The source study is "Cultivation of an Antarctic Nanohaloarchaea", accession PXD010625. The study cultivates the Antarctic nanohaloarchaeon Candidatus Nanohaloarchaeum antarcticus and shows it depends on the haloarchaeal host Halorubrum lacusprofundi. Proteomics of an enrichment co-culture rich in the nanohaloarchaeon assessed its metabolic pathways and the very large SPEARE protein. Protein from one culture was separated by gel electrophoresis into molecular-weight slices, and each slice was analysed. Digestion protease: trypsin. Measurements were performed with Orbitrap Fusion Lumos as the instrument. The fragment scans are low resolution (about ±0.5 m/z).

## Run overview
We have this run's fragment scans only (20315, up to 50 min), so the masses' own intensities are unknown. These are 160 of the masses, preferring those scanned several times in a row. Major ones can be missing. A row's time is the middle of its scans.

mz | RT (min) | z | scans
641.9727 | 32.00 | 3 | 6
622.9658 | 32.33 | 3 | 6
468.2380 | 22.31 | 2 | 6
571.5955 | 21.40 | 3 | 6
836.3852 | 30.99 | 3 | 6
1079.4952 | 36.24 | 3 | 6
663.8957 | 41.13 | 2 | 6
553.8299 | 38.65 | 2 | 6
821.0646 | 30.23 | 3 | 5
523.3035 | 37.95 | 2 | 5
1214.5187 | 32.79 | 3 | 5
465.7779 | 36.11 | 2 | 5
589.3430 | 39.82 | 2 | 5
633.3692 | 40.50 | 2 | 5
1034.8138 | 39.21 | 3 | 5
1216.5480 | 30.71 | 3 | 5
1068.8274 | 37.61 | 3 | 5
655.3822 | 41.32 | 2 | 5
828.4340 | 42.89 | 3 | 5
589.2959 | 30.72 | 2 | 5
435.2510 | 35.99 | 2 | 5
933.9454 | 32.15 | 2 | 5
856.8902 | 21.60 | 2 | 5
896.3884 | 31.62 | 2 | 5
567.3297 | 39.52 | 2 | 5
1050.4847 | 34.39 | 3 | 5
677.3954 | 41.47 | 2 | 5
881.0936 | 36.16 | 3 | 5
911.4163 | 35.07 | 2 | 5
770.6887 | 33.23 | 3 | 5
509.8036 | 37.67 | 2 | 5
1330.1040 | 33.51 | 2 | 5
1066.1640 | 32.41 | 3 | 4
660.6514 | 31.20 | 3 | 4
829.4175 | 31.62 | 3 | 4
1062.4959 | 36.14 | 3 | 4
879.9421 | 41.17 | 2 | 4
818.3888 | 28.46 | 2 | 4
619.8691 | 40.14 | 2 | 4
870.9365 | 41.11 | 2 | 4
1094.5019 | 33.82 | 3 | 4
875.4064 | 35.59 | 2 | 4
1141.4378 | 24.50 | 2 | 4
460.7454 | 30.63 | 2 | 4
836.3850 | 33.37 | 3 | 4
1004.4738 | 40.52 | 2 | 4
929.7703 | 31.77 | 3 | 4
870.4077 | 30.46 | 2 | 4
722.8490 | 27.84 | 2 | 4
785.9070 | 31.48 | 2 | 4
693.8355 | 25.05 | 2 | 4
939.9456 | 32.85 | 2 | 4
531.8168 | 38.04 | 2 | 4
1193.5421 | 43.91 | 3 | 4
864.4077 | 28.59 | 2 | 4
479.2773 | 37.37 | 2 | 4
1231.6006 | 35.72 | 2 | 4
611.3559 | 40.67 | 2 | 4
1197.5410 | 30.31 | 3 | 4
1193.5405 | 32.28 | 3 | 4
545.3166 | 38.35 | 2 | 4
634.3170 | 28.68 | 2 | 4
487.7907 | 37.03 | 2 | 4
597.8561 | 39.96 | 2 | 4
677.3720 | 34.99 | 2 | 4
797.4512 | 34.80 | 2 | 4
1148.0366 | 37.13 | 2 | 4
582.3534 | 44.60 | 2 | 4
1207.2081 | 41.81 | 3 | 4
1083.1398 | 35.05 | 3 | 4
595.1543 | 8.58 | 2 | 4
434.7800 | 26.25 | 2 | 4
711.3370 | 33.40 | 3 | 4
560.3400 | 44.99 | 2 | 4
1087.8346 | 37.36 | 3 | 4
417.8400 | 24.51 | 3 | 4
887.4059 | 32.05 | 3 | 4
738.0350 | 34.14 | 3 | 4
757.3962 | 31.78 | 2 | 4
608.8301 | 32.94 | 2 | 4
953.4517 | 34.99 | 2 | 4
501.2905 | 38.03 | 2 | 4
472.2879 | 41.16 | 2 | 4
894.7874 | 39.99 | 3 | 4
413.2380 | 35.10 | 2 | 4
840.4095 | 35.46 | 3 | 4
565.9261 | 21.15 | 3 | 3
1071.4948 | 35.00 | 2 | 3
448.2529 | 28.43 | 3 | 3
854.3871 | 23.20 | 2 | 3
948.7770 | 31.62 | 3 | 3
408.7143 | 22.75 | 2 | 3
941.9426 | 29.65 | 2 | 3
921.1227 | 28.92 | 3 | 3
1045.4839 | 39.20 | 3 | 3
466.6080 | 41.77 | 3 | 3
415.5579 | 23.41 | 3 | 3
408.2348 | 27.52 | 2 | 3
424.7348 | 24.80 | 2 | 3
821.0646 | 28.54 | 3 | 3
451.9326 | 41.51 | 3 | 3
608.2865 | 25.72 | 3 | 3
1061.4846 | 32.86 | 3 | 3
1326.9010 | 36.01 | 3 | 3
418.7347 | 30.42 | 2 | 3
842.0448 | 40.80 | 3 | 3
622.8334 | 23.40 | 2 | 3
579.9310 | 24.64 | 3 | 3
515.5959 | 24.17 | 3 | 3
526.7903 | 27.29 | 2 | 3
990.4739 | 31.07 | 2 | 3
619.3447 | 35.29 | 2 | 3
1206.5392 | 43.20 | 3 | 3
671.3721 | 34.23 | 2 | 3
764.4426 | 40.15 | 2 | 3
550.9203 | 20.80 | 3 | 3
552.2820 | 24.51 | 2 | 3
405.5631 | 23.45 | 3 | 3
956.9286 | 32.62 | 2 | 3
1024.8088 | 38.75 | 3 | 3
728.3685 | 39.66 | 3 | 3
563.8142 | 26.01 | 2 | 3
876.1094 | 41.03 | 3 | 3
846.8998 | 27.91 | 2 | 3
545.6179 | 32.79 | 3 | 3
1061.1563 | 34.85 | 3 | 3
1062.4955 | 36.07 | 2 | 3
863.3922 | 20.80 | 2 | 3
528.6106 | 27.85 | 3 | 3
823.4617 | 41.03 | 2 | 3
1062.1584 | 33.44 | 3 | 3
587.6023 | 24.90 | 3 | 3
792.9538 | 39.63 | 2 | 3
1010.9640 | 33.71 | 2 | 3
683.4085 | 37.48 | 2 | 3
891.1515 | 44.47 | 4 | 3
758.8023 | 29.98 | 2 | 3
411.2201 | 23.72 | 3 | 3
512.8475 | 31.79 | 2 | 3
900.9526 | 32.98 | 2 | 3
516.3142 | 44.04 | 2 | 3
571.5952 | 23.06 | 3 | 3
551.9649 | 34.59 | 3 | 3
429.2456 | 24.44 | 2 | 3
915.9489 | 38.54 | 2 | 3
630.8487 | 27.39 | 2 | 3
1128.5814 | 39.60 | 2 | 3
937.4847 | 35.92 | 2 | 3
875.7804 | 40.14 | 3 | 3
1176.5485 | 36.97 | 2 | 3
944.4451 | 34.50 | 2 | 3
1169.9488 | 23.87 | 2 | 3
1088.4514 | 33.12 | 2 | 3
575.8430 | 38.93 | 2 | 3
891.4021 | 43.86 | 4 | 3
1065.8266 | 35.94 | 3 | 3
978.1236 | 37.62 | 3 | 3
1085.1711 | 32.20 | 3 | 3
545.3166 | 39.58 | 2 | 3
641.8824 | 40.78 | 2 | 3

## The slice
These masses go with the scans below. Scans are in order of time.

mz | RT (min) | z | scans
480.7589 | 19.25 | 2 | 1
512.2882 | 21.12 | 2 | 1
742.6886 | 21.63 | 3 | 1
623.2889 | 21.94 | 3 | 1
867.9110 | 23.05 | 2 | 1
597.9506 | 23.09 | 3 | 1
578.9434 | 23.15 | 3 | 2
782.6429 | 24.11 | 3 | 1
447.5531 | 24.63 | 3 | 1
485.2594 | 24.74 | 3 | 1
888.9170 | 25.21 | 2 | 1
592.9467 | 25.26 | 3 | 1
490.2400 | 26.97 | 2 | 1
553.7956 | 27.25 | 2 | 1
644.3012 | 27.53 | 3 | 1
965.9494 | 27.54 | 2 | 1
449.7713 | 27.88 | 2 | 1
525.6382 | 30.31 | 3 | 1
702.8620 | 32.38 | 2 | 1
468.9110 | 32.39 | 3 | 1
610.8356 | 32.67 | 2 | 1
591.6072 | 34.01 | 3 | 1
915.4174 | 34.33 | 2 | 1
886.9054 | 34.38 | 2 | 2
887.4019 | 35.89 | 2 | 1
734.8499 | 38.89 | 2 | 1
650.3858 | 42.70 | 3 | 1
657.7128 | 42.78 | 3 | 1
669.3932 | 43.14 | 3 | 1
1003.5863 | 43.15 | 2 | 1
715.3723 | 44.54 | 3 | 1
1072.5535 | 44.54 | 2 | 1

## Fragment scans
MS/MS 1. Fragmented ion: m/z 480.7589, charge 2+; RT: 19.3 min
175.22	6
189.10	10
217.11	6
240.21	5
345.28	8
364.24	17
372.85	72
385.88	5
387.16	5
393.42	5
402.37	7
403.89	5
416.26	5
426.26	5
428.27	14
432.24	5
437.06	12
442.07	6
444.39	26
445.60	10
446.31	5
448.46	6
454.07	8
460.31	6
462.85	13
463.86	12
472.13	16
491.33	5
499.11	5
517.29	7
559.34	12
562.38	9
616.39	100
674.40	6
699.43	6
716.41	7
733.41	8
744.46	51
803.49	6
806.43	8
Sequence: SEKGDVAVR
How sure: 0.99
Fragment ions:
m/z 616.39: y_6
m/z 372.85: y_7(2+)
m/z 744.46: y_7
m/z 444.39: y_4
m/z 472.13: precursor-H2O(2+)
m/z 428.27: y_8-H2O(2+)
m/z 559.34: y_5
m/z 189.10: a_2
m/z 517.29: b_5
m/z 402.37: b_4
m/z 217.11: b_2
m/z 175.22: y_1

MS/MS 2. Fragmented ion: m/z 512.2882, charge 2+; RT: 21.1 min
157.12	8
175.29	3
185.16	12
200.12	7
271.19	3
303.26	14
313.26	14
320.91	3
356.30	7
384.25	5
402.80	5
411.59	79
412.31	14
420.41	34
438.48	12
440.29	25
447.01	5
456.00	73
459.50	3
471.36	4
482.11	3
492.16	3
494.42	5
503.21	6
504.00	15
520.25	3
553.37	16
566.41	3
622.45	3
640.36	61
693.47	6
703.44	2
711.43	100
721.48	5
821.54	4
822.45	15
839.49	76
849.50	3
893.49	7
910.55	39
Sequence: IAQASLHGAR
How sure: 0.99
Fragment ions:
m/z 711.43: y_7
m/z 839.49: y_8
m/z 456.00: y_9(2+)
m/z 640.36: y_6
m/z 910.55: y_9
m/z 420.41: y_8(2+)
m/z 440.29: y_4
m/z 553.37: y_5
m/z 822.45: y_8-NH3
m/z 303.26: y_3
m/z 313.26: b_3
m/z 185.16: b_2
m/z 157.12: y_1-H2O or a_2
m/z 893.49: y_9-NH3
m/z 384.25: b_4
m/z 721.48: b_7
m/z 471.36: b_5
m/z 622.45: y_6-H2O
m/z 320.91: y_6(2+)
m/z 849.50: b_9
m/z 566.41: b_6-H2O
m/z 175.29: y_1
m/z 703.44: b_7-H2O

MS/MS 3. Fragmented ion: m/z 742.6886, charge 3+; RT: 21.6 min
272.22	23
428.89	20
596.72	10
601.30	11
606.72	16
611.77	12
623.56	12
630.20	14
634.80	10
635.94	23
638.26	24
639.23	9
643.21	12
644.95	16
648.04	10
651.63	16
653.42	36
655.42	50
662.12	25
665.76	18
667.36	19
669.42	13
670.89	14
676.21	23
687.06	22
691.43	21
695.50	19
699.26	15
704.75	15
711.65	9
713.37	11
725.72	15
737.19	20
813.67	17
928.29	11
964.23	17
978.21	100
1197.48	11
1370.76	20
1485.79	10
Sequence: SAGRGGDTGSAAAPVDDRSPEPR
How sure: 0.80
Fragment ions:
m/z 978.21: b_21(2+)
m/z 655.42: y_12(2+)
m/z 272.22: y_2
m/z 1370.76: b_16
m/z 428.89: y_7(2+)
m/z 813.67: y_16(2+)
m/z 928.29: y_19(2+)
m/z 601.30: b_7
m/z 1485.79: b_17

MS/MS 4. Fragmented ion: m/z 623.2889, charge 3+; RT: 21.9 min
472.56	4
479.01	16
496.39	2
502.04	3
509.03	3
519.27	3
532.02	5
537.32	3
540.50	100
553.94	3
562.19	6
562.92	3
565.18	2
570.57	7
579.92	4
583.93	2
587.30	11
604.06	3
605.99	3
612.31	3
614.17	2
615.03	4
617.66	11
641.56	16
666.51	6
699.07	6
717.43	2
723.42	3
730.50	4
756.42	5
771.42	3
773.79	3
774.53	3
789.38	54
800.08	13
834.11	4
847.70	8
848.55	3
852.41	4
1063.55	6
Sequence: LRSDDSDAREGEQSFR
How sure: 0.99
Fragment ions:
m/z 540.50: y_9(2+)
m/z 789.38: b_7
m/z 641.56: y_11(2+)
m/z 800.08: y_14(2+)
m/z 617.66: precursor-H2O(3+)
m/z 587.30: b_5
m/z 756.42: y_13(2+)
m/z 852.41: y_7
m/z 730.50: b_13(2+)
m/z 723.42: y_6
m/z 519.27: y_4-H2O
m/z 537.32: y_4
m/z 771.42: b_7-H2O

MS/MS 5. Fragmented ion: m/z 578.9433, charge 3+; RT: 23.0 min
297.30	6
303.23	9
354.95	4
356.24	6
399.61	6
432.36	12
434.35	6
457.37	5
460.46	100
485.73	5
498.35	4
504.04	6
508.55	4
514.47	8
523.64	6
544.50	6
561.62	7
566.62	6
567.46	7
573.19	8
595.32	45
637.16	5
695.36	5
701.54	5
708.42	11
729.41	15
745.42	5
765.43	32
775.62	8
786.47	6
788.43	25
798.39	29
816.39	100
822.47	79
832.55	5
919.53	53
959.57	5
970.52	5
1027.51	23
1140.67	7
Sequence: ANDRQSGSPGGLYEQR
How sure: 0.99
Fragment ions:
m/z 816.39: b_8
m/z 460.46: y_8(2+)
m/z 822.47: y_7
m/z 919.53: y_8
m/z 595.32: y_4
m/z 765.43: y_6
m/z 798.39: b_8-H2O
m/z 788.43: a_8
m/z 1027.51: b_11
m/z 729.41: b_7
m/z 432.36: y_3
m/z 708.42: y_5
m/z 303.23: y_2
m/z 775.62: y_14(2+)
m/z 514.47: b_11(2+)
m/z 1140.67: b_12
m/z 504.04: y_9(2+)
m/z 832.55: y_15(2+)
m/z 970.52: b_10
m/z 485.73: b_10(2+)

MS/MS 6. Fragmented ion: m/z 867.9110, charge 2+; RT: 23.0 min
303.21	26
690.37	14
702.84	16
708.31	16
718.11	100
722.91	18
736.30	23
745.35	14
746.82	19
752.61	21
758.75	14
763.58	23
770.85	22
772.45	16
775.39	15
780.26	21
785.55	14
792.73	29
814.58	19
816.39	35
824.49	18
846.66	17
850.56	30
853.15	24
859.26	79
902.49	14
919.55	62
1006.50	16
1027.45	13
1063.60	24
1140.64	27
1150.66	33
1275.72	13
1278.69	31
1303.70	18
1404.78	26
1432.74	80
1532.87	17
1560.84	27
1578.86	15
Same neutral mass as scan 5, in a different charge state and at about the same time. Recurring here: scan 5's b_8, b_11, b_12, y_2, y_5, y_8 and y_14(2+).
Sequence: ANDRQSGSPGGLYEQR
How sure: 0.99
Fragment ions:
m/z 718.11: y_13(2+)
m/z 1432.74: b_14
m/z 859.26: precursor-H2O(2+)
m/z 919.55: y_8
m/z 816.39: b_8
m/z 1150.66: y_11
m/z 1278.69: y_12
m/z 1560.84: b_15
m/z 1140.64: b_12
m/z 303.21: y_2
m/z 1404.78: a_14
m/z 1063.60: y_10
m/z 1303.70: b_13
m/z 1532.87: y_14-NH3 or a_15
m/z 708.31: y_5
m/z 1006.50: y_9
m/z 775.39: y_14(2+)
m/z 902.49: y_8-NH3
m/z 690.37: y_5-H2O
m/z 1275.72: a_13
m/z 1027.45: b_11

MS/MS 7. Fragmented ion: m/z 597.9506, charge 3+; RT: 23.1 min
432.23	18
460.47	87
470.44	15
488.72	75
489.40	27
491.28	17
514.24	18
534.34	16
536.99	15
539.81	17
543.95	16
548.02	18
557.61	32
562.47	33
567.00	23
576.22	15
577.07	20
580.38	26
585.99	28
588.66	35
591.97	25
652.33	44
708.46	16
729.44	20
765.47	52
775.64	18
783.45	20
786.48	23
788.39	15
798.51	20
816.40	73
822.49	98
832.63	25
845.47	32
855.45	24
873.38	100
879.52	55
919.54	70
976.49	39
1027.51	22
Relative to scan 5, this peptide measures about 57.02 Da heavier. Recurring here: that scan's b_7, b_8, b_11 and b_11(2+). Moved by the same mass: that scan's y_4 to 652.33, y_5 to 765.47, y_6 to 822.49, y_7 to 879.52, y_8 to 976.49.
Sequence: ANDRQSGSPGGLYE(+57.02)QR
How sure: 0.65
Could also be: (+57.02)-ANDRQSGSPGGLYEQR, probability 0.10
Positional isomers that this scan does not fully resolve.
Fragment ions (first sequence):
m/z 822.49: y_6
m/z 488.72: y_8(2+)
m/z 816.40: b_8
m/z 879.52: y_7
m/z 765.47: y_5
m/z 652.33: y_4
m/z 976.49: y_8
m/z 591.97: precursor-H2O(3+)
m/z 1027.51: b_11
m/z 729.44: b_7
m/z 514.24: b_11(2+)

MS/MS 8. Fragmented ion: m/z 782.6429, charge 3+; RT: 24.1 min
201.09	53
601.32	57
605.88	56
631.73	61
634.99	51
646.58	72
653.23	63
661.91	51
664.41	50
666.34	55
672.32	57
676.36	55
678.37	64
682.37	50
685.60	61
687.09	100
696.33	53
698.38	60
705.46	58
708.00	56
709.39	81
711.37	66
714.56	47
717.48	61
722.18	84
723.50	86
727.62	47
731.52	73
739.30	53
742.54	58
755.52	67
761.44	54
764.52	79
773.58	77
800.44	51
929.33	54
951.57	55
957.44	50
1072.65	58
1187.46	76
Sequence: VDADAEAGAETEDDGADDHATAEA
How sure: 0.90
Fragment ions:
m/z 709.39: y_14(2+)
m/z 1187.46: y_12
m/z 1072.65: y_11
m/z 601.32: b_6
m/z 672.32: b_7
m/z 929.33: b_10
m/z 800.44: b_9
m/z 957.44: y_10
m/z 714.56: y_7

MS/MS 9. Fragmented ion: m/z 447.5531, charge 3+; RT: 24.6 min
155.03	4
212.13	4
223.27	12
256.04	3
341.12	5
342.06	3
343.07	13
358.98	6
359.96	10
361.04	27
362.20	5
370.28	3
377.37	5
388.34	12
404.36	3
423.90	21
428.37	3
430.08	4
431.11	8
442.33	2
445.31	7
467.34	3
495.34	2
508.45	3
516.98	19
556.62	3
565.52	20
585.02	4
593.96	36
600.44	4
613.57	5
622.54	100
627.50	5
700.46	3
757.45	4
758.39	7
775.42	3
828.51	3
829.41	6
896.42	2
Sequence: PGGPWAGTGDGRGR
How sure: 0.99
Fragment ions:
m/z 622.54: y_13(2+)
m/z 593.96: y_12(2+)
m/z 423.90: y_9(2+)
m/z 565.52: y_11(2+)
m/z 516.98: y_10(2+)
m/z 388.34: y_3 or y_8(2+)
m/z 223.27: y_4(2+)
m/z 359.96: y_7(2+)
m/z 445.31: y_4
m/z 155.03: b_2
m/z 212.13: b_3
m/z 757.45: y_8-H2O
m/z 370.28: y_3-H2O
m/z 775.42: y_8
m/z 896.42: b_10
m/z 495.34: b_5

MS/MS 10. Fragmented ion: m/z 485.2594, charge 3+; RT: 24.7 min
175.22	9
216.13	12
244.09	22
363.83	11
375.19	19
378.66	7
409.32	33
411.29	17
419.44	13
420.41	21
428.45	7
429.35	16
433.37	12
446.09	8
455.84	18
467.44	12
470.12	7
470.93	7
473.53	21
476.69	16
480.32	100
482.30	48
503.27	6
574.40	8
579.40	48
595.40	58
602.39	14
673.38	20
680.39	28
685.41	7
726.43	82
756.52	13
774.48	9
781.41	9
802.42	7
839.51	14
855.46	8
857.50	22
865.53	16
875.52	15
Sequence: TSDKAVATTVAYAR
How sure: 0.99
Fragment ions:
m/z 480.32: y_4
m/z 579.40: y_5
m/z 409.32: y_3
m/z 680.39: y_6
m/z 857.50: b_9-H2O
m/z 673.38: b_7
m/z 476.69: y_9(2+)
m/z 429.35: b_9-H2O(2+)
m/z 875.52: b_9
m/z 602.39: b_6
m/z 467.44: y_9-H2O(2+)
m/z 175.22: y_1
m/z 774.48: b_8
m/z 781.41: y_7
m/z 574.40: a_6
m/z 503.27: b_5

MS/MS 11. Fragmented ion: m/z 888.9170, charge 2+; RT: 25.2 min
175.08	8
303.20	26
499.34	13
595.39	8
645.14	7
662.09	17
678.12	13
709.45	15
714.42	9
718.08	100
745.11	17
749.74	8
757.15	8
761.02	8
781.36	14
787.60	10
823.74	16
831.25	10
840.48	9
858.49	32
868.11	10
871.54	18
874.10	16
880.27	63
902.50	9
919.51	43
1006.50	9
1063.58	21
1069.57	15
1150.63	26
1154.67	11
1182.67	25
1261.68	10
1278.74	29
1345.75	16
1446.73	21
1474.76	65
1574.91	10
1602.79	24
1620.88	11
Relative to scan 5, the neutral mass is about 42.01 Da heavier. The peaks in common include scan 5's y_2, y_4 and y_8. Moved by the same mass: scan 5's b_8 to 858.49, b_11 to 1069.57, b_12 to 1182.67.
Sequence: (+42.01)-ANDRQSGSPGGLYEQR
How sure: 0.99
Fragment ions:
m/z 718.08: y_13(2+)
m/z 1474.76: b_14
m/z 880.27: precursor-H2O(2+)
m/z 919.51: y_8
m/z 858.49: b_8
m/z 1278.74: y_12
m/z 1150.63: y_11
m/z 303.20: y_2
m/z 1182.67: b_12
m/z 1602.79: b_15
m/z 1063.58: y_10
m/z 1446.73: a_14
m/z 1345.75: b_13
m/z 1069.57: b_11
m/z 499.34: b_4
m/z 1154.67: a_12
m/z 1261.68: y_12-NH3
m/z 902.50: y_8-NH3
m/z 714.42: b_6
m/z 840.48: b_8-H2O
m/z 1006.50: y_9
m/z 595.39: y_4
m/z 175.08: y_1

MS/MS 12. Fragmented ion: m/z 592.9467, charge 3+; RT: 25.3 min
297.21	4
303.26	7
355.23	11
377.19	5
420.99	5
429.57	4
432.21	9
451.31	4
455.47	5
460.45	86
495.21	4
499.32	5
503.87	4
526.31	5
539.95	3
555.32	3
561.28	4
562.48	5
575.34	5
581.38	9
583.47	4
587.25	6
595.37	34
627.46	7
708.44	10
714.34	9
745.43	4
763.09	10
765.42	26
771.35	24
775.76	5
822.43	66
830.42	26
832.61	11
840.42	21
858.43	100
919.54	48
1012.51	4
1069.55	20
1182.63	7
Same neutral mass as scan 11, at another charge and at about the same time. Recurring here: scan 11's b_4, b_6, b_8, b_11, b_12, y_2, y_4 and y_8.
Sequence: (+42.01)-ANDRQSGSPGGLYEQR
How sure: 0.99
Fragment ions:
m/z 858.43: b_8
m/z 460.45: y_8(2+)
m/z 822.43: y_7
m/z 919.54: y_8
m/z 595.37: y_4
m/z 765.42: y_6
m/z 830.42: a_8
m/z 771.35: b_7
m/z 840.42: b_8-H2O
m/z 1069.55: b_11
m/z 832.61: y_15(2+)
m/z 708.44: y_5
m/z 432.21: y_3
m/z 714.34: b_6
m/z 303.26: y_2
m/z 627.46: b_5
m/z 1182.63: b_12
m/z 526.31: b_11-H2O(2+)
m/z 499.32: b_4
m/z 1012.51: b_10
m/z 503.87: y_9(2+)
m/z 451.31: y_8-H2O(2+)

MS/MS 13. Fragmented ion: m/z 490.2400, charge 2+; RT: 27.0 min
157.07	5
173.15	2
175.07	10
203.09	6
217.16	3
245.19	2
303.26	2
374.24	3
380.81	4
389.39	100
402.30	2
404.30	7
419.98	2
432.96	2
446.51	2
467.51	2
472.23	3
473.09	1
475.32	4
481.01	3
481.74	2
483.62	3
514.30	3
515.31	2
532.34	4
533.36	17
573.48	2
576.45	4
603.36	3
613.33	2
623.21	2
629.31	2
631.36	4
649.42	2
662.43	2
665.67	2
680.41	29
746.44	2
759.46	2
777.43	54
Sequence: SDPFETGVK
How sure: 0.95
Fragment ions:
m/z 389.39: y_7(2+)
m/z 777.43: y_7
m/z 680.41: y_6
m/z 533.36: y_5
m/z 175.07: a_2
m/z 404.30: y_4
m/z 203.09: b_2
m/z 759.46: y_7-H2O
m/z 303.26: y_3

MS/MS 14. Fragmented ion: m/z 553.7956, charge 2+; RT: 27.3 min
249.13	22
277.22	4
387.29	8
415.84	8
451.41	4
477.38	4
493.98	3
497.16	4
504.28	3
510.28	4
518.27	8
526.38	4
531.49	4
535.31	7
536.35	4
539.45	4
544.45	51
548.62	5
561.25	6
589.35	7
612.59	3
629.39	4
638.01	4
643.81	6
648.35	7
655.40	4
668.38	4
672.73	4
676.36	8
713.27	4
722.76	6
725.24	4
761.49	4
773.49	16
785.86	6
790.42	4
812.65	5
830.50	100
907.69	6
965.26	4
Sequence: YIGPSAETIR
How sure: 0.99
Fragment ions:
m/z 830.50: y_8
m/z 544.45: precursor-H2O(2+)
m/z 249.13: a_2
m/z 773.49: y_7
m/z 387.29: y_7(2+)
m/z 518.27: b_5 or y_4
m/z 415.84: y_8(2+)
m/z 676.36: y_6
m/z 277.22: b_2

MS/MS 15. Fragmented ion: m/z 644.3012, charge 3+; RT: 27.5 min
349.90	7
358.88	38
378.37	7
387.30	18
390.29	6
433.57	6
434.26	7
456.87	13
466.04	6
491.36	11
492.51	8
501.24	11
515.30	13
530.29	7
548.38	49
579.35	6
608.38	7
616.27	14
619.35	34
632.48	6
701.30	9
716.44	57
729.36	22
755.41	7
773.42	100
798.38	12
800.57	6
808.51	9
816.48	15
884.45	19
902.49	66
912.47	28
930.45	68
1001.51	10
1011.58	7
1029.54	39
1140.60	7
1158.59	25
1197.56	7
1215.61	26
Sequence: SFEHDLSNVEGPAGTTNR
How sure: 0.99
Fragment ions:
m/z 773.42: y_8
m/z 930.45: b_8
m/z 902.49: y_9
m/z 716.44: y_7
m/z 548.38: y_5
m/z 1029.54: b_9
m/z 358.88: y_7(2+)
m/z 619.35: y_6
m/z 912.47: b_8-H2O
m/z 1215.61: b_11
m/z 1158.59: b_10
m/z 729.36: b_6
m/z 884.45: y_9-H2O
m/z 387.30: y_8(2+)
m/z 816.48: b_7
m/z 616.27: b_5
m/z 456.87: b_8-H2O(2+)
m/z 515.30: b_9(2+)
m/z 798.38: b_7-H2O
m/z 501.24: b_4
m/z 491.36: y_4
m/z 1001.51: y_10
m/z 701.30: a_6
m/z 755.41: y_8-H2O
m/z 530.29: y_5-H2O
m/z 1140.60: b_10-H2O
m/z 1197.56: b_11-H2O
m/z 1011.58: b_9-H2O
m/z 608.38: b_11(2+)
m/z 390.29: y_3
m/z 466.04: b_8(2+)

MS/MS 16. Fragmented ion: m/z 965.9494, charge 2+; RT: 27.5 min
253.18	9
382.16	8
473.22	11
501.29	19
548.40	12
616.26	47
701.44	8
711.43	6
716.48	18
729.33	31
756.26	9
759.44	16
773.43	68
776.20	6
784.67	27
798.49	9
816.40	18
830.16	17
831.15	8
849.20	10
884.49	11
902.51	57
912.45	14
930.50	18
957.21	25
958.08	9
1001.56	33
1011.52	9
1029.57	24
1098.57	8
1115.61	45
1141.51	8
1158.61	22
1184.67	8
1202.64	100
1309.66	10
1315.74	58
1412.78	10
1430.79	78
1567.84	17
Same neutral mass as scan 15, at another charge and at about the same time. Recurring here: that scan's b_8, b_9, b_10, y_5, y_7, y_8, y_9 and y_10.
Sequence: SFEHDLSNVEGPAGTTNR
How sure: 0.99
Fragment ions:
m/z 1202.64: y_12
m/z 1430.79: y_14
m/z 773.43: y_8
m/z 1315.74: y_13
m/z 902.51: y_9
m/z 616.26: b_5
m/z 1115.61: y_11
m/z 1001.56: y_10
m/z 729.33: b_6
m/z 784.67: y_15(2+)
m/z 957.21: precursor-H2O(2+)
m/z 1029.57: b_9
m/z 1158.61: b_10
m/z 501.29: b_4
m/z 716.48: y_7
m/z 930.50: b_8
m/z 816.40: b_7
m/z 1567.84: y_15
m/z 912.45: b_8-H2O
m/z 548.40: y_5
m/z 884.49: y_9-H2O
m/z 473.22: a_4 or y_4-H2O
m/z 1412.78: y_14-H2O
m/z 849.20: y_16(2+)
m/z 1011.52: b_9-H2O
m/z 798.49: b_7-H2O
m/z 1098.57: y_11-NH3
m/z 1184.67: y_12-H2O
m/z 1141.51: b_10-NH3
m/z 701.44: a_6
m/z 776.20: y_15-NH3(2+)
m/z 711.43: b_6-H2O

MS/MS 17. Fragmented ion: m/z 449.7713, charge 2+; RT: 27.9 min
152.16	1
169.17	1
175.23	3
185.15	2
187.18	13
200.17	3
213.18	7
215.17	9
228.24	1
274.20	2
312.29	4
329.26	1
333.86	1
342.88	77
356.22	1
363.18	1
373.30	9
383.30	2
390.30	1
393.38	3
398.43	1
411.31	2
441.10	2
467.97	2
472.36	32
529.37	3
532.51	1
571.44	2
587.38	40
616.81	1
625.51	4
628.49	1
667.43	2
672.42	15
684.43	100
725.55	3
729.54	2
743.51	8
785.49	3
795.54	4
Sequence: LTPDVVVR
How sure: 0.99
Fragment ions:
m/z 684.43: y_6
m/z 342.88: y_6(2+)
m/z 587.38: y_5
m/z 472.36: y_4
m/z 187.18: a_2
m/z 373.30: y_3
m/z 215.17: b_2
m/z 625.51: b_6
m/z 312.29: b_3
m/z 393.38: y_7(2+)
m/z 785.49: y_7
m/z 175.23: y_1
m/z 274.20: y_2

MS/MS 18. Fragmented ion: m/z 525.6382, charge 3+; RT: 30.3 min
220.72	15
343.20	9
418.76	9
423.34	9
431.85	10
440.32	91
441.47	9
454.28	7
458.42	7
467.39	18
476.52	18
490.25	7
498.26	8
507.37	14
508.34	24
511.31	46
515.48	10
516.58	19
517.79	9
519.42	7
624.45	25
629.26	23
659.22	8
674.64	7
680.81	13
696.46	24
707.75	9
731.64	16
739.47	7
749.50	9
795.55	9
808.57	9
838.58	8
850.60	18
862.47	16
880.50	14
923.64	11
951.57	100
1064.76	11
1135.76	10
Sequence: ITIRPDPSALAPPAR
How sure: 0.99
Fragment ions:
m/z 951.57: b_9
m/z 440.32: y_4
m/z 511.31: y_5
m/z 624.45: y_6
m/z 696.46: b_6
m/z 467.39: b_4-NH3 or b_9-H2O(2+)
m/z 476.52: b_9(2+)
m/z 731.64: y_14(2+)
m/z 220.72: y_4(2+)
m/z 880.50: b_8
m/z 680.81: y_13(2+)
m/z 1064.76: b_10
m/z 1135.76: b_11
m/z 441.47: y_4 M+1
m/z 343.20: y_3
m/z 423.34: y_4-NH3
m/z 498.26: y_10(2+)
m/z 454.28: y_13(3+)

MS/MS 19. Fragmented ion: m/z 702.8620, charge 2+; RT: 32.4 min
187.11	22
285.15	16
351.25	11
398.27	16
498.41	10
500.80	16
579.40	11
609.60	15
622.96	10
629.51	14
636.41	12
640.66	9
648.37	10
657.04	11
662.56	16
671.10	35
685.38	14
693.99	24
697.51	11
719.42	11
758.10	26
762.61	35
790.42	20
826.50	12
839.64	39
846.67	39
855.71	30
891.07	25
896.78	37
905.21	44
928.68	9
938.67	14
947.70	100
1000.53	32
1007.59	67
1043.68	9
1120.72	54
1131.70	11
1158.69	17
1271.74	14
Sequence: M(+15.99)HITEVVLDGFK
How sure: 0.90
Fragment ions:
m/z 1007.59: y_9
m/z 1120.72: y_10
m/z 693.99: precursor-H2O(2+)
m/z 285.15: b_2
m/z 398.27: b_3
m/z 629.51: y_11(2+)
m/z 826.50: b_7
m/z 579.40: y_5
m/z 351.25: y_3

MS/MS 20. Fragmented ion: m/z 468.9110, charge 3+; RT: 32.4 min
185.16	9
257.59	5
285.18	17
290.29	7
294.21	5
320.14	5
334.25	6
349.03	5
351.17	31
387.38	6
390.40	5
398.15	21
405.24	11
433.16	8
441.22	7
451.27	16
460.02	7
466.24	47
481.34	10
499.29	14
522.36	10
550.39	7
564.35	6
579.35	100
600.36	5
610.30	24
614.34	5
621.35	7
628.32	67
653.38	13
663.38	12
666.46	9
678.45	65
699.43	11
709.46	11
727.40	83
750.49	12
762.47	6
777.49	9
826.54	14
Same neutral mass as scan 19, in a different charge state and at about the same time. The peaks in common include scan 19's b_2, b_3, b_7, y_3 and y_5.
Sequence: M(+15.99)HITEVVLDGFK
How sure: 0.99
Fragment ions:
m/z 579.35: y_5
m/z 727.40: b_6
m/z 628.32: b_5
m/z 678.45: y_6
m/z 466.24: y_4
m/z 351.17: y_3
m/z 610.30: b_5-H2O
m/z 398.15: b_3
m/z 285.18: b_2
m/z 499.29: b_4
m/z 826.54: b_7
m/z 709.46: b_6-H2O
m/z 481.34: b_4-H2O
m/z 777.49: y_7
m/z 290.29: y_5(2+)
m/z 334.25: y_3-NH3
m/z 600.36: a_5
m/z 294.21: y_2

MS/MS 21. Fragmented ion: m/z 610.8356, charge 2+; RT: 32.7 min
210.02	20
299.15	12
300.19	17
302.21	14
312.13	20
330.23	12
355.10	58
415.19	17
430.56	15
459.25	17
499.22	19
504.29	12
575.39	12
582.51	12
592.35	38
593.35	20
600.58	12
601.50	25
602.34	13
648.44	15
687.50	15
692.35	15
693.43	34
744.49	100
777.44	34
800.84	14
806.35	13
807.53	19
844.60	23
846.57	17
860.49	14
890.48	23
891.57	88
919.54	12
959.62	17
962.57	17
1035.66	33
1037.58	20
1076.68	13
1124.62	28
Sequence: GSGGAFGSAVALVK
How sure: 0.99
Fragment ions:
m/z 744.49: y_8
m/z 891.57: y_9
m/z 312.13: b_5-H2O
m/z 962.57: y_10
m/z 459.25: b_6-H2O
m/z 687.50: y_7
m/z 692.35: b_9
m/z 430.56: y_4
m/z 302.21: a_5
m/z 1076.68: y_12
m/z 582.51: y_13(2+) or y_6-H2O
m/z 330.23: b_5
m/z 600.58: y_6

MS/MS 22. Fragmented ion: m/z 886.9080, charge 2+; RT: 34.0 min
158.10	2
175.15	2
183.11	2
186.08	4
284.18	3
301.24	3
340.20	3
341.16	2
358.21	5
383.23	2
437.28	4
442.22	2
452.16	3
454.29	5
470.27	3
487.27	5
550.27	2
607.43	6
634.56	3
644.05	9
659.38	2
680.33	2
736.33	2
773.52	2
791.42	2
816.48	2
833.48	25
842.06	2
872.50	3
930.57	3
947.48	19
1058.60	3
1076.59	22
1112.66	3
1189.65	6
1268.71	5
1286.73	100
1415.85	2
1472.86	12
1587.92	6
Sequence: NADGEPIENPEGLFDR
How sure: 0.99
Fragment ions:
m/z 1286.73: y_11
m/z 833.48: y_7
m/z 1076.59: y_9
m/z 947.48: y_8
m/z 1472.86: y_13
m/z 644.05: y_11(2+)
m/z 1189.65: y_10
m/z 1587.92: y_14
m/z 607.43: y_5
m/z 1268.71: y_11-H2O
m/z 487.27: b_5
m/z 358.21: b_4
m/z 186.08: b_2
m/z 437.28: y_3
m/z 284.18: b_3-NH3
m/z 301.24: b_3
m/z 340.20: b_4-H2O
m/z 470.27: b_5-NH3
m/z 930.57: y_8-NH3
m/z 1058.60: y_9-H2O
m/z 736.33: y_6
m/z 175.15: y_1
m/z 816.48: y_7-NH3
m/z 1415.85: y_12
m/z 680.33: b_7-NH3

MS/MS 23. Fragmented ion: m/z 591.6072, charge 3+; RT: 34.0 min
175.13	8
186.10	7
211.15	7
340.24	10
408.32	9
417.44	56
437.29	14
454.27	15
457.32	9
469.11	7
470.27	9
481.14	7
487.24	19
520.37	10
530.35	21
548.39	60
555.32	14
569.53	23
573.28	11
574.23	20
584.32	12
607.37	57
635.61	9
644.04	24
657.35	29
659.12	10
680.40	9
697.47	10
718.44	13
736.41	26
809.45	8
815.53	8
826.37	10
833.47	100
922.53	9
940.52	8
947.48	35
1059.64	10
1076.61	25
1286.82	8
The same neutral mass as scan 22, in a different charge state and at about the same time. The peaks in common include that scan's y_3, y_5, y_6, y_7, y_8, y_9, y_11 and y_11(2+).
Sequence: NADGEPIENPEGLFDR
How sure: 0.99
Fragment ions:
m/z 833.47: y_7
m/z 607.37: y_5
m/z 417.44: y_7(2+)
m/z 947.48: y_8
m/z 736.41: y_6
m/z 1076.61: y_9
m/z 644.04: y_11(2+)
m/z 487.24: b_5
m/z 437.29: y_3
m/z 718.44: y_6-H2O
m/z 584.32: b_6
m/z 826.37: b_8
m/z 697.47: b_7
m/z 680.40: b_7-NH3
m/z 1286.82: y_11
m/z 175.13: y_1
m/z 815.53: y_7-H2O
m/z 940.52: b_9
m/z 186.10: b_2
m/z 469.11: b_5-H2O

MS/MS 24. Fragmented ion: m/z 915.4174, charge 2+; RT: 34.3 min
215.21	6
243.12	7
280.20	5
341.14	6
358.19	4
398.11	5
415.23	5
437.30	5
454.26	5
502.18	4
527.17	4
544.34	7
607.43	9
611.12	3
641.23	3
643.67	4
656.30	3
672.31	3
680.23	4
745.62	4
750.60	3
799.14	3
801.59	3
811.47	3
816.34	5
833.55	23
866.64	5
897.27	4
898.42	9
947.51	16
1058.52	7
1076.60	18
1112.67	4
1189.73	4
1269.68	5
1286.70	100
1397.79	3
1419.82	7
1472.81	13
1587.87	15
Compared with scan 22, this peptide measures about 57.02 Da heavier. Shared peaks include scan 22's y_5, y_7, y_8, y_9, y_10, y_11, y_13 and y_14. Shifted by that mass: that scan's b_2 to 243.12, b_3 to 358.19, b_4 to 415.23, b_5 to 544.34.
Sequence: (+57.02)-NADGEPIENPEGLFDR
How sure: 0.60
Fragment ions:
m/z 1286.70: y_11
m/z 833.55: y_7
m/z 1076.60: y_9
m/z 947.51: y_8
m/z 1587.87: y_14
m/z 1472.81: y_13
m/z 607.43: y_5
m/z 243.12: b_2
m/z 544.34: b_5
m/z 1058.52: y_9-H2O
m/z 341.14: b_3-NH3
m/z 215.21: a_2
m/z 1269.68: y_11-NH3
m/z 437.30: y_3
m/z 398.11: b_4-NH3
m/z 415.23: b_4
m/z 358.19: b_3
m/z 1189.73: y_10
m/z 527.17: b_5-NH3
m/z 1397.79: y_12-H2O
m/z 641.23: b_6

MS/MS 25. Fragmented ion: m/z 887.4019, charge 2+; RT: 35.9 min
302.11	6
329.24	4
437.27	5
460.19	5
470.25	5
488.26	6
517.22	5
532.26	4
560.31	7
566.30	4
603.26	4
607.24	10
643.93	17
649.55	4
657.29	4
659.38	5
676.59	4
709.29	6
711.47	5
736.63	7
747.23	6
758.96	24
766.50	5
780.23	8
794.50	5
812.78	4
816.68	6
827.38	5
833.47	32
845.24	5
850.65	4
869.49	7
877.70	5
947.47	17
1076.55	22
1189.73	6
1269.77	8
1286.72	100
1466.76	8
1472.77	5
Against scan 22, the neutral mass is about 0.99 Da heavier. Shared peaks include that scan's y_5, y_7, y_8, y_9, y_10, y_11, y_11(2+) and y_13.
Sequence: N(+0.98)ADGEPIENPEGLFDR
How sure: 0.95
Fragment ions:
m/z 1286.72: y_11
m/z 833.47: y_7
m/z 1076.55: y_9
m/z 947.47: y_8
m/z 643.93: y_11(2+)
m/z 607.24: y_5
m/z 1269.77: y_11-NH3
m/z 1466.76: b_14-H2O
m/z 1189.73: y_10
m/z 302.11: b_3
m/z 488.26: b_5
m/z 437.27: y_3
m/z 794.50: y_14(2+)
m/z 827.38: b_8
m/z 1472.77: y_13
m/z 470.25: b_5-H2O
m/z 460.19: a_5
m/z 532.26: y_4-H2O

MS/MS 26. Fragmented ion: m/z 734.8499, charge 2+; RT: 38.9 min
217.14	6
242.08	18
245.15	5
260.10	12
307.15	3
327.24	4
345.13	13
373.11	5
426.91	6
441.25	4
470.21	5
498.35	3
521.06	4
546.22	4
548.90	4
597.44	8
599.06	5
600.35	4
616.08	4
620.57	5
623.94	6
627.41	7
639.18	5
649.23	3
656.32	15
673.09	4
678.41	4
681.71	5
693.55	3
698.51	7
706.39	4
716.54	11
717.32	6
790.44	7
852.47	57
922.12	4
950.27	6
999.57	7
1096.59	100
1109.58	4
Sequence: DSGIPFPVWYC(+57.02)K
How sure: 0.99
Fragment ions:
m/z 1096.59: y_8
m/z 852.47: y_6
m/z 242.08: b_3-H2O
m/z 656.32: y_4
m/z 345.13: a_4
m/z 260.10: b_3
m/z 426.91: y_6(2+)
m/z 373.11: b_4
m/z 548.90: y_8(2+)
m/z 307.15: y_2

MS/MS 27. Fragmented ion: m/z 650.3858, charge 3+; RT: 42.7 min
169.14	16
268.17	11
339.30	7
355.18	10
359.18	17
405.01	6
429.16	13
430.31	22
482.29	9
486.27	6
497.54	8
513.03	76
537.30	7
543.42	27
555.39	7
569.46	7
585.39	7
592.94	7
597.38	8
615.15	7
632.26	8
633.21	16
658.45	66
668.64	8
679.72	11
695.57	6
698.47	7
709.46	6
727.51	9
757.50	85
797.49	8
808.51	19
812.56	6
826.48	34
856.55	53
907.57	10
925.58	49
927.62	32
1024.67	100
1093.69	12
Sequence: VVLQDLTGVPAVVDLAALR
How sure: 0.99
Fragment ions:
m/z 1024.67: y_10
m/z 757.50: y_7
m/z 513.03: y_10(2+)
m/z 658.45: y_6
m/z 856.55: y_8
m/z 925.58: b_9 or y_18(2+)
m/z 826.48: b_8
m/z 927.62: y_9
m/z 543.42: y_5
m/z 430.31: y_4
m/z 808.51: b_8-H2O
m/z 359.18: y_3
m/z 1093.69: b_11
m/z 907.57: b_9-H2O
m/z 537.30: b_5-H2O
m/z 555.39: b_5

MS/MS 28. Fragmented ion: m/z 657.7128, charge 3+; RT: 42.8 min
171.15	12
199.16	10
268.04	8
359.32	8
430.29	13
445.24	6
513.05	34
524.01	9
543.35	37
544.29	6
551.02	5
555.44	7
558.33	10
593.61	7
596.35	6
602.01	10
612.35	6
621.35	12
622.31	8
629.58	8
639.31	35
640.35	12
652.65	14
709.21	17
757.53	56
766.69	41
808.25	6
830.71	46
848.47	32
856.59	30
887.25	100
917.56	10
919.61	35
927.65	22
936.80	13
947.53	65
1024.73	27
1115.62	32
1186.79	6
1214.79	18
Sequence: no reliable match

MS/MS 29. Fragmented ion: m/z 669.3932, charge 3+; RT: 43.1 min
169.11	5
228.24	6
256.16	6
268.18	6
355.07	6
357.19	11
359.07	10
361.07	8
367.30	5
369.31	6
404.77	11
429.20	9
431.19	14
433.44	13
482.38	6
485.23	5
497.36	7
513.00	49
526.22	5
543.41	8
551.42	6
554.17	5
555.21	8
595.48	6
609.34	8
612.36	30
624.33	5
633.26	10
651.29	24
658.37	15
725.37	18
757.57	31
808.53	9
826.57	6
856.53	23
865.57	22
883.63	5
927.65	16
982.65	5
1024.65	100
Against scan 27, this peptide measures about 57.02 Da heavier. Recurring here: that scan's y_5, y_6, y_7, y_8, y_9, y_10 and y_10(2+). Shifted by that mass: that scan's b_5 to 612.36, b_8 to 883.63.
Sequence: (+57.02)-VVLQDLTGVPAVVDLAALR
How sure: 0.70
Fragment ions:
m/z 1024.65: y_10
m/z 513.00: y_10(2+)
m/z 757.57: y_7
m/z 612.36: b_5
m/z 856.53: y_8
m/z 865.57: b_8-H2O
m/z 725.37: b_6
m/z 927.65: y_9
m/z 658.37: y_6
m/z 808.53: b_7-H2O
m/z 543.41: y_5
m/z 497.36: b_4
m/z 256.16: b_2
m/z 228.24: a_2
m/z 826.57: b_7
m/z 369.31: b_3
m/z 982.65: b_9
m/z 883.63: b_8

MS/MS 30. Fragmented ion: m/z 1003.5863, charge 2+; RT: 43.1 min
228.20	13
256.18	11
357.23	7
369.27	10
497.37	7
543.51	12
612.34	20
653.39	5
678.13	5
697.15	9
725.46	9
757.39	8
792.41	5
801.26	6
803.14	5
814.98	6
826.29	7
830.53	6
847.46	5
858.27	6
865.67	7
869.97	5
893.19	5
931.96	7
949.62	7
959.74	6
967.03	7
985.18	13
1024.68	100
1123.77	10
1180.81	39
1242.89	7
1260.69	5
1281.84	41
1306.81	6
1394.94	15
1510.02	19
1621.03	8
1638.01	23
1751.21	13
Against scan 27, this peptide measures about 57.02 Da heavier. Shared peaks include that scan's y_5, y_7 and y_10. Shifted by that mass: that scan's b_5 to 612.34.
Sequence: (+57.02)-VVLQDLTGVPAVVDLAALR
How sure: 0.65
Fragment ions:
m/z 1024.68: y_10
m/z 1281.84: y_13
m/z 1180.81: y_12
m/z 1638.01: y_16
m/z 612.34: b_5
m/z 1510.02: y_15
m/z 1394.94: y_14
m/z 1751.21: y_17
m/z 228.20: a_2
m/z 543.51: y_5
m/z 256.18: b_2
m/z 369.27: b_3
m/z 1123.77: y_11
m/z 725.46: b_6
m/z 757.39: y_7
m/z 1621.03: y_16-NH3
m/z 497.37: b_4
m/z 865.67: b_8-H2O

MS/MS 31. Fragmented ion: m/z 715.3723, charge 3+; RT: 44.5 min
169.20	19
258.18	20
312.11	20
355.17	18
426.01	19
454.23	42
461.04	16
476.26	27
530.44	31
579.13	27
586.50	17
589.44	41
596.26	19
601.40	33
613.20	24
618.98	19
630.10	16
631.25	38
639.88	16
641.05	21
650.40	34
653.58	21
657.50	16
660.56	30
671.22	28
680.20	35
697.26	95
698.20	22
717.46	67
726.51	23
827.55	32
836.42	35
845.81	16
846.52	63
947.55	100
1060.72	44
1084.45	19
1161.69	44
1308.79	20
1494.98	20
Sequence: AADPVPVWFTLTEGALTEAR
How sure: 0.99
Fragment ions:
m/z 947.55: y_9
m/z 717.46: y_7
m/z 846.52: y_8
m/z 1161.69: y_11
m/z 1060.72: y_10
m/z 454.23: b_5
m/z 589.44: y_5
m/z 836.42: b_8
m/z 650.40: b_7
m/z 660.56: y_6
m/z 476.26: y_4
m/z 641.05: b_12-H2O(2+)
m/z 258.18: b_3
m/z 1308.79: y_12
m/z 355.17: b_4
m/z 845.81: y_15(2+)

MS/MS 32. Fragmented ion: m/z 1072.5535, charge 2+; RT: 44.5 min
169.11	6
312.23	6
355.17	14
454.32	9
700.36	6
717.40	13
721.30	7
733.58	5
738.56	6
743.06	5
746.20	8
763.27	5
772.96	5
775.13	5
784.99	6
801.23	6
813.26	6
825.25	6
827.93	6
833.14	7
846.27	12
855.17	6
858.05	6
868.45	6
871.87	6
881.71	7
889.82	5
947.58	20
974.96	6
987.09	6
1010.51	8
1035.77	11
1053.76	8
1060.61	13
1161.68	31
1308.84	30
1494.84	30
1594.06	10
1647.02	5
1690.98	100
Same neutral mass as scan 31, in a different charge state and at about the same time. Shared peaks include scan 31's b_4, b_5, y_7, y_9, y_10, y_11, y_12 and y_15(2+).
Sequence: AADPVPVWFTLTEGALTEAR
How sure: 0.99
Fragment ions:
m/z 1690.98: y_15
m/z 1161.68: y_11
m/z 1494.84: y_13
m/z 1308.84: y_12
m/z 947.58: y_9
m/z 355.17: b_4
m/z 717.40: y_7
m/z 1060.61: y_10
m/z 846.27: y_15(2+)
m/z 1594.06: y_14
m/z 454.32: b_5
m/z 700.36: y_7-NH3

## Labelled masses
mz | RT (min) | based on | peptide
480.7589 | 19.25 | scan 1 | SEKGDVAVR
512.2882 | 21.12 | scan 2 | IAQASLHGAR
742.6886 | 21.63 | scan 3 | SAGRGGDTGSAAAPVDDRSPEPR (uncertain)
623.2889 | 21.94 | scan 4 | LRSDDSDAREGEQSFR
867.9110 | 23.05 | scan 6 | ANDRQSGSPGGLYEQR
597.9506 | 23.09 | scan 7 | ANDRQSGSPGGLYE(+57.02)QR (uncertain)
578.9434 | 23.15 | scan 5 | ANDRQSGSPGGLYEQR
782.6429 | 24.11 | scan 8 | VDADAEAGAETEDDGADDHATAEA
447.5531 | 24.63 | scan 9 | PGGPWAGTGDGRGR
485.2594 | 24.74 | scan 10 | TSDKAVATTVAYAR
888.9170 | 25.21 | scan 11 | (+42.01)-ANDRQSGSPGGLYEQR
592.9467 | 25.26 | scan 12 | (+42.01)-ANDRQSGSPGGLYEQR
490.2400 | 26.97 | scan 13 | SDPFETGVK
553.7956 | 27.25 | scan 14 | YIGPSAETIR
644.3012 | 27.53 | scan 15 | SFEHDLSNVEGPAGTTNR
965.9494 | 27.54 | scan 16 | SFEHDLSNVEGPAGTTNR
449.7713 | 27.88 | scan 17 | LTPDVVVR
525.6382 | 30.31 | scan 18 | ITIRPDPSALAPPAR
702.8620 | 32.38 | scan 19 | M(+15.99)HITEVVLDGFK
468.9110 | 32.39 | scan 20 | M(+15.99)HITEVVLDGFK
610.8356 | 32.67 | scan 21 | GSGGAFGSAVALVK
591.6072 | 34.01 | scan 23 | NADGEPIENPEGLFDR
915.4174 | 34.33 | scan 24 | (+57.02)-NADGEPIENPEGLFDR (uncertain)
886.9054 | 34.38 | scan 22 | NADGEPIENPEGLFDR
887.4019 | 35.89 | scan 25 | N(+0.98)ADGEPIENPEGLFDR
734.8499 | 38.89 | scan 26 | DSGIPFPVWYC(+57.02)K
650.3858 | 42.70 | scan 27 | VVLQDLTGVPAVVDLAALR
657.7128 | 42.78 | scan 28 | not assigned
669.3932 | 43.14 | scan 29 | (+57.02)-VVLQDLTGVPAVVDLAALR (uncertain)
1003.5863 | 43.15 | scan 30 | (+57.02)-VVLQDLTGVPAVVDLAALR (uncertain)
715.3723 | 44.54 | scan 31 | AADPVPVWFTLTEGALTEAR
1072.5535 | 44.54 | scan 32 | AADPVPVWFTLTEGALTEAR